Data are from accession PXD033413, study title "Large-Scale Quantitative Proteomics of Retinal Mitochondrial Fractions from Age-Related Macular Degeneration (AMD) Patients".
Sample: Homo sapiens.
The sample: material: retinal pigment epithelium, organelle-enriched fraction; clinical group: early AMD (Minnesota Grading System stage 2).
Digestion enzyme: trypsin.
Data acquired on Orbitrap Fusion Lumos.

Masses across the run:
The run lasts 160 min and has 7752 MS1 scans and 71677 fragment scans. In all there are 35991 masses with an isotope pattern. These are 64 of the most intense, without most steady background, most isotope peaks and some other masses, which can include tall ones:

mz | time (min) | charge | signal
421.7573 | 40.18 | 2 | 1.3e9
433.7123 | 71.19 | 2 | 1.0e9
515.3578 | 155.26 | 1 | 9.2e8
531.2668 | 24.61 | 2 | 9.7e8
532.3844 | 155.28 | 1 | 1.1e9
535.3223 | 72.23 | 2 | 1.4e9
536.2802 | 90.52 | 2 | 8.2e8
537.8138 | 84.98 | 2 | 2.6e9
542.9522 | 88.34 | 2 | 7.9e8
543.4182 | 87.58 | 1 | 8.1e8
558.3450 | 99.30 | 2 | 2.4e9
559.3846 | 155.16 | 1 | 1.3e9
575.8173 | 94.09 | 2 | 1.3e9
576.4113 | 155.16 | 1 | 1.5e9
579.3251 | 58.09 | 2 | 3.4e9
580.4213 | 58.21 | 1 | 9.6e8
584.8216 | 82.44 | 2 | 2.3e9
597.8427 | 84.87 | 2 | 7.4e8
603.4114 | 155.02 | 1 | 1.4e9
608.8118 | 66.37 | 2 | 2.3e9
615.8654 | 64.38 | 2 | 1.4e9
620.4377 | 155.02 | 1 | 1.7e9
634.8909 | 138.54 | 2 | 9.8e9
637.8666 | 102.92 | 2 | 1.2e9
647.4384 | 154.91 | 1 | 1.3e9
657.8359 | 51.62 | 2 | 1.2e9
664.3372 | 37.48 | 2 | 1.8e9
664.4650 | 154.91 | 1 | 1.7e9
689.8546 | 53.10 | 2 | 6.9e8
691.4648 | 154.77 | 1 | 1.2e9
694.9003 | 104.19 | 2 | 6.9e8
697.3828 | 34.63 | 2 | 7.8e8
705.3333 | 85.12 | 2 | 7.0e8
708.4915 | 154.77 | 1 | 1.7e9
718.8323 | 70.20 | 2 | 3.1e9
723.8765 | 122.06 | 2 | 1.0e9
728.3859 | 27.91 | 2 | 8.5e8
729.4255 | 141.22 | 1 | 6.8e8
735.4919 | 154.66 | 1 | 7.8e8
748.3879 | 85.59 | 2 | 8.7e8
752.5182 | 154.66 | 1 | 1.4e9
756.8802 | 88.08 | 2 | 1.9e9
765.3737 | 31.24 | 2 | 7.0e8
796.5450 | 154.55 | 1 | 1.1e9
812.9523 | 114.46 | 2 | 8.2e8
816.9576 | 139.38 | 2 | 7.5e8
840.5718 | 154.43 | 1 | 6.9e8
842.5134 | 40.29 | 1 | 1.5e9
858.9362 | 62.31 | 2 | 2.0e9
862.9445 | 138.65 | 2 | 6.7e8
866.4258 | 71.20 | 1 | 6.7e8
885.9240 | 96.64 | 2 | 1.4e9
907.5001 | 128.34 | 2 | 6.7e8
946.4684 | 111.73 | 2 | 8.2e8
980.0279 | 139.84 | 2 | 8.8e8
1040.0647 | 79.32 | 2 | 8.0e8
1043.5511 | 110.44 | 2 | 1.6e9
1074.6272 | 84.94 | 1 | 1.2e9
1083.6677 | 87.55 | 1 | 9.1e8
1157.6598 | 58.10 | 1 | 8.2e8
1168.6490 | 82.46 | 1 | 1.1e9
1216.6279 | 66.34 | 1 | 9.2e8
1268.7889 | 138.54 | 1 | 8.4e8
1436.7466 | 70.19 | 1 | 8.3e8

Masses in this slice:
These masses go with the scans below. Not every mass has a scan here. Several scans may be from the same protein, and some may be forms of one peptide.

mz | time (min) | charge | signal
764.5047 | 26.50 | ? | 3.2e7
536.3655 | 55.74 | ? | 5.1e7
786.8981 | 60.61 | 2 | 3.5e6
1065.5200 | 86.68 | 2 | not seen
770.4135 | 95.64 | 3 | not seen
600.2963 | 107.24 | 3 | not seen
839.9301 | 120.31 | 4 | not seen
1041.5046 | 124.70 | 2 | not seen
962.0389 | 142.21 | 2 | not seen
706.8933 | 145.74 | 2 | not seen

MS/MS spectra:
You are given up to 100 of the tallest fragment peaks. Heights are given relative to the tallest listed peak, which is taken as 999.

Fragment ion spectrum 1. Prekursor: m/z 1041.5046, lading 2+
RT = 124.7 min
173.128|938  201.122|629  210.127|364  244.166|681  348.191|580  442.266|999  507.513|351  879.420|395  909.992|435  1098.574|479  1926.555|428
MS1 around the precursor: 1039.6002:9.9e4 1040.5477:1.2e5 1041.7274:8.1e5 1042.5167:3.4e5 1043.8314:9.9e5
Peaks accounted for: 244.166 is y2 | 442.266 is y4 | 1098.574 is y9 | 201.122 is b2 | 348.191 is b3 | 173.128 is a2
Peptide candidates: {"TVFYTNEEWELLDPTPK": "90%"}
Protein: TBC1 domain family member 2B (TBC1D2B, Q9UPU7)

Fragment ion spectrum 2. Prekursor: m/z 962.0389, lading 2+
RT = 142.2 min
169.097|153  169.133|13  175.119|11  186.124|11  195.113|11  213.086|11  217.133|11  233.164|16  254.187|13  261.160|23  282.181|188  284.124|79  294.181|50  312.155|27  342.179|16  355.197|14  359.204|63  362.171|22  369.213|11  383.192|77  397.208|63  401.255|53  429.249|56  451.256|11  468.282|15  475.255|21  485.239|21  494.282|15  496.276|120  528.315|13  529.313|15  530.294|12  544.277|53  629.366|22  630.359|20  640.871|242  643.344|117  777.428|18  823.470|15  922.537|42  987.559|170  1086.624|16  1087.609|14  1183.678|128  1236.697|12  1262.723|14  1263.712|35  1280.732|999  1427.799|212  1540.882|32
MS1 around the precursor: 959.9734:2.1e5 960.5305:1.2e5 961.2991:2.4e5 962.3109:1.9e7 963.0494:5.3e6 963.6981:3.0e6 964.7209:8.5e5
Peaks accounted for: 175.119 is y1 | 359.204 is y3 | 529.313 is y5 | 630.359 is y6 | 777.428 is y7 | 987.559 is y9 | 494.282 is y9++ | 1086.624 is y10 | 1183.678 is y11 | 1280.732 is y12 | 640.871 is y12++ | 1427.799 is y13 | 1540.882 is y14 | 312.155 is b3 | 383.192 is b4 | 496.276 is b5 | 643.344 is b6 | 342.179 is y3-NH3 | 1262.723 is y12-H2O | 1263.712 is y12-NH3 | 355.197 is a4 | 468.282 is a5 | 169.097 is internal PA | 195.113 is internal PP | 213.086 is internal DP | 233.164 is internal LF-CO | 261.160 is internal LF | 282.181 is internal PAL | 284.124 is internal DPA | 294.181 is internal PPV | 369.213 is internal TAVP | 397.208 is internal DPAL | 429.249 is internal PALF | 530.294 is internal PLFTA | 629.366 is internal PLFTAV
Peptide candidates: {"VDPALFPPVPLFTAVPSR": "99%"}
Protein: Mannosyl-oligosaccharide glucosidase (MOGS, Q13724)

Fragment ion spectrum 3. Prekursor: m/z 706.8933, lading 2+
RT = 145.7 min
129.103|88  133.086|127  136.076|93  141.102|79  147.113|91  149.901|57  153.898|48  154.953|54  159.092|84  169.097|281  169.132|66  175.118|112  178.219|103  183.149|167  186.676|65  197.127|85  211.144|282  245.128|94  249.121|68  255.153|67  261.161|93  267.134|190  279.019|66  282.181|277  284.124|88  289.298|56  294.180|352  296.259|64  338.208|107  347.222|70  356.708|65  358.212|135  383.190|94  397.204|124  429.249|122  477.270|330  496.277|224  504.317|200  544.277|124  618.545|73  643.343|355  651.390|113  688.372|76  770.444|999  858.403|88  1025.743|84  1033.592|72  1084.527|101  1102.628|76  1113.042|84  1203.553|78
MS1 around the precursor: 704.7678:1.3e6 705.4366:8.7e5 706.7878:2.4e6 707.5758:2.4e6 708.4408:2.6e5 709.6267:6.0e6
Relative to scan 2, this peptide measures about 510.29 Da lighter. Shared peaks include scan 2's b4, b5 and b6. Moved by the same mass: that scan's y7 to 267.134 (y2 here), y9 to 477.270 (y4 here), y12 to 770.444 (y7 here).
Peaks accounted for: 267.134 is y2 | 477.270 is y4 | 770.444 is y7 | 383.190 is b4 | 496.277 is b5 | 643.343 is b6 | 249.121 is y2-H2O | 282.181 is internal PAL | 284.124 is internal DPA | 294.180 is internal PPV | 358.212 is internal LFP | 429.249 is internal PALF | 504.317 is internal PPVPL | 651.390 is internal PPVPLF
Peptide candidates: {"VDPALFPPVPLFT": "99%"}
Protein: Mannosyl-oligosaccharide glucosidase (MOGS, Q13724)

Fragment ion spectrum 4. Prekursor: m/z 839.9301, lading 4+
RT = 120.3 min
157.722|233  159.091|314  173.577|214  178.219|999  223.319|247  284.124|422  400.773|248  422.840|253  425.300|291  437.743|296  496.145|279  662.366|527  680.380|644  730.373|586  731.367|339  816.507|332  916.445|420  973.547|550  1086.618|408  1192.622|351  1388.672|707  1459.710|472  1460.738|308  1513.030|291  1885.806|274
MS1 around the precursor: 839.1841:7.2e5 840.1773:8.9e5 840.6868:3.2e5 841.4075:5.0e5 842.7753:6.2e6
Peaks accounted for: 730.373 is y6 | 916.445 is y7 | 1388.672 is y11 | 1459.710 is y12 | 680.380 is b7 | 437.743 is b9++ | 973.547 is b10 | 1086.618 is b11 | 662.366 is b7-H2O | 284.124 is internal PAD | 159.091 is imm(W)
Peptide candidates: {"AVTLHSAPPVLPADSSSPAVAPDLFWGTYRPH": "90%"}
Protein: Mannosyl-oligosaccharide glucosidase (MOGS, Q13724)

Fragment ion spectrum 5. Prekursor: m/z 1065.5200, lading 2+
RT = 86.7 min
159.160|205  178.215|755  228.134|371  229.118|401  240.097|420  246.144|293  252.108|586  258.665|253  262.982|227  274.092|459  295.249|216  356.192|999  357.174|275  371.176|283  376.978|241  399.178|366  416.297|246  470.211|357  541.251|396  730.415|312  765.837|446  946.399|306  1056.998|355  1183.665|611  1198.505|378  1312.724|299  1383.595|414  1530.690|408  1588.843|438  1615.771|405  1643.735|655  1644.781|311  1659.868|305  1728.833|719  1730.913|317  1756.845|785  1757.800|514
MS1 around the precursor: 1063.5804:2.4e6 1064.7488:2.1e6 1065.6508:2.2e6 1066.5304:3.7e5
Peaks accounted for: 246.144 is y2 | 1198.505 is b11 | 1383.595 is b13 | 1530.690 is b14 | 765.837 is b14++ | 1643.735 is b15 | 1756.845 is b16 | 228.134 is y2-H2O | 229.118 is y2-NH3 | 356.192 is y3-H2O | 357.174 is y3-NH3 | 730.415 is y6-NH3 | 1728.833 is a16 | 1056.998 is parent-NH3++
Peptide candidates: {"WEDRGPSGQGQGQFLIQQV": "90%"}
Protein: Mannosyl-oligosaccharide glucosidase (MOGS, Q13724)

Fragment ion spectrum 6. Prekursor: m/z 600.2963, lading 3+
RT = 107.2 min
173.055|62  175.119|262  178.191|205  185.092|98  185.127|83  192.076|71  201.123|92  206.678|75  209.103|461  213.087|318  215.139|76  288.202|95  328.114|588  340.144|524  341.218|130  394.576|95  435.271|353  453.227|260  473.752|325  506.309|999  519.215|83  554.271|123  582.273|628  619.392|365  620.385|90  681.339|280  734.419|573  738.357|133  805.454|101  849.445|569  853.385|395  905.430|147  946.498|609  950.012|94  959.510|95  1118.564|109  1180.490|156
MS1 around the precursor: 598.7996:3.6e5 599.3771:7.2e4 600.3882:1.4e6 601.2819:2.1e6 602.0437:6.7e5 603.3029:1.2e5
Peaks accounted for: 175.119 is y1 | 288.202 is y2 | 435.271 is y3 | 506.309 is y4 | 619.392 is y5 | 734.419 is y6 | 849.445 is y7 | 946.498 is y8 | 473.752 is y8++ | 209.103 is b2 | 340.144 is b3 | 453.227 is b4 | 582.273 is b5 | 681.339 is b6 | 738.357 is b7 | 853.385 is b8 | 1180.490 is b11 | 554.271 is a5 | 173.055 is internal GD | 185.092 is internal DP-CO | 185.127 is internal LA | 213.087 is internal DP | 328.114 is internal DPD
Peptide candidates: {"AHMLEVGDPDDLAFLR": "99%"}
Protein: Mannosyl-oligosaccharide glucosidase (MOGS, Q13724)

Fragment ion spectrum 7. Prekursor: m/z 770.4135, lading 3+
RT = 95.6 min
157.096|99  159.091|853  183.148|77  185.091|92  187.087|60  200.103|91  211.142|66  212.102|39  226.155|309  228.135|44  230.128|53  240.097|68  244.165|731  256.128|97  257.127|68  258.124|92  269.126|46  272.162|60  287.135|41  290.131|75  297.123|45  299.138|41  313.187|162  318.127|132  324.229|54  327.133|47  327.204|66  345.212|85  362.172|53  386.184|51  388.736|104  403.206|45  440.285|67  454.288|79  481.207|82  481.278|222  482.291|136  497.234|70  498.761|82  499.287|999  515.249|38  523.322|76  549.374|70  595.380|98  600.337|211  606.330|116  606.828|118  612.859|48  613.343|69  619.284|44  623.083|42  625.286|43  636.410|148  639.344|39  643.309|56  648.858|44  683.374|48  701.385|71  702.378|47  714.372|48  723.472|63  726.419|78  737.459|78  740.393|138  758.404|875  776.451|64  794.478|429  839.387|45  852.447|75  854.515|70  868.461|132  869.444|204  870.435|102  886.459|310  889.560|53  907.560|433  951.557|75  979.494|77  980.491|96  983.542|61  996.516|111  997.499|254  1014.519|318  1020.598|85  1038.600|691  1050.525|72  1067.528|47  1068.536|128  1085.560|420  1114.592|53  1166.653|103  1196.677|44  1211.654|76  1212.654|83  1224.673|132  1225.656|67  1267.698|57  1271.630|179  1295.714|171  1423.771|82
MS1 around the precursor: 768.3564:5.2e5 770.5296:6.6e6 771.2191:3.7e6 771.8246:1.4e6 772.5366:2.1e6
Peaks accounted for: 244.165 is y2 | 345.212 is y3 | 499.287 is y5 | 600.337 is y6 | 701.385 is y7 | 758.404 is y8 | 886.459 is y9 | 1014.519 is y10 | 1085.560 is y11 | 1271.630 is y12 | 185.091 is b2 | 313.187 is b3 | 157.096 is b3++ | 523.322 is b5 | 636.410 is b6 | 737.459 is b7 | 794.478 is b8 | 907.560 is b9 | 454.288 is b9++ | 1038.600 is b10 | 1224.673 is b11 | 1295.714 is b12 | 1423.771 is b13 | 226.155 is y2-H2O | 327.204 is y3-H2O | 481.278 is y5-H2O | 683.374 is y7-H2O | 740.393 is y8-H2O | 868.461 is y9-H2O | 869.444 is y9-NH3 | 996.516 is y10-H2O | 997.499 is y10-NH3 | 498.761 is y10-H2O++ | 1068.536 is y11-NH3 | 388.736 is b8-H2O++ | 889.560 is b9-H2O | 1020.598 is b10-H2O | 1196.677 is a11 | 183.148 is internal PL-CO | 200.103 is internal AQ | 211.142 is internal PL | 230.128 is internal WA-CO | 256.128 is internal TPG | 258.124 is internal WA | 269.126 is internal QGT-H2O | 272.162 is internal LTG | 287.135 is internal QGT | 290.131 is internal MW-CO | 318.127 is internal MW | 324.229 is internal PLL | 386.184 is internal WAQ | 549.374 is internal PKPLL | 595.380 is internal PLLTGL | 159.091 is imm(W)
Peptide candidates: {"SPKPLLTGLMWAQQGTTPGTPK": "99%"}
Protein: Mannosyl-oligosaccharide glucosidase (MOGS, Q13724)

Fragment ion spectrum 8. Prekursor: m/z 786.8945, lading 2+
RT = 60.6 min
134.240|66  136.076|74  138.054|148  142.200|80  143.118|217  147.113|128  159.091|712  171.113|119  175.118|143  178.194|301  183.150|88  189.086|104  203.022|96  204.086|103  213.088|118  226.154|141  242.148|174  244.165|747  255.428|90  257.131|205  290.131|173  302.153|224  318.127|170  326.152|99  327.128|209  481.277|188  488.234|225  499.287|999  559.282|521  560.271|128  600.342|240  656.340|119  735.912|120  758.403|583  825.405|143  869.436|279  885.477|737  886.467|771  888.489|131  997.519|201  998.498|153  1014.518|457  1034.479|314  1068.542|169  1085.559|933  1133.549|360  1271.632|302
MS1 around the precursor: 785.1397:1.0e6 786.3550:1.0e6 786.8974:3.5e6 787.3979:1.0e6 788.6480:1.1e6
Compared with scan 7, the neutral mass is about 736.44 Da lighter. Shared peaks include that scan's y2, y5, y8, y9, y10, y11 and y12. Shifted by that mass: scan 7's b9 to 171.113 (b2 here), b10 to 302.153 (b3 here), b11 to 488.234 (b4 here).
Peaks accounted for: 147.113 is y1 | 244.165 is y2 | 499.287 is y5 | 758.403 is y8 | 886.467 is y9 | 1014.518 is y10 | 1085.559 is y11 | 1271.632 is y12 | 171.113 is b2 | 302.153 is b3 | 488.234 is b4 | 226.154 is y2-H2O | 481.277 is y5-H2O | 869.436 is y9-NH3 | 143.118 is a2 | 290.131 is internal MW-CO | 318.127 is internal MW | 159.091 is imm(W)
Peptide candidates: {"GLMWAQQGTTPGTPK": "99%"}
Protein: Mannosyl-oligosaccharide glucosidase (MOGS, Q13724)

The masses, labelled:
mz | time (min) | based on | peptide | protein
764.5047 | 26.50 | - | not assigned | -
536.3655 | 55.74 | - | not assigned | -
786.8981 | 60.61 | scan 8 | GLMWAQQGTTPGTPK | MOGS
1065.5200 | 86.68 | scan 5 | WEDRGPSGQGQGQFLIQQV | MOGS
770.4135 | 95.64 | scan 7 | SPKPLLTGLMWAQQGTTPGTPK | MOGS
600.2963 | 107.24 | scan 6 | AHMLEVGDPDDLAFLR | MOGS
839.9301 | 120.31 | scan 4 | AVTLHSAPPVLPADSSSPAVAPDLFWGTYRPH | MOGS
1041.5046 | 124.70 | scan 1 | TVFYTNEEWELLDPTPK | TBC1D2B
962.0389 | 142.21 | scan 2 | VDPALFPPVPLFTAVPSR | MOGS
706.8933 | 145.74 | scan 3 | VDPALFPPVPLFT | MOGS

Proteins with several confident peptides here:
- Scans 2, 3, 4, 5, 6, 7 and 8: 7 peptides of Mannosyl-oligosaccharide glucosidase (MOGS, Q13724). These scans cover residues 71-102, 111-132, 306-324, 424-441 and 520-535 of its 837 residues.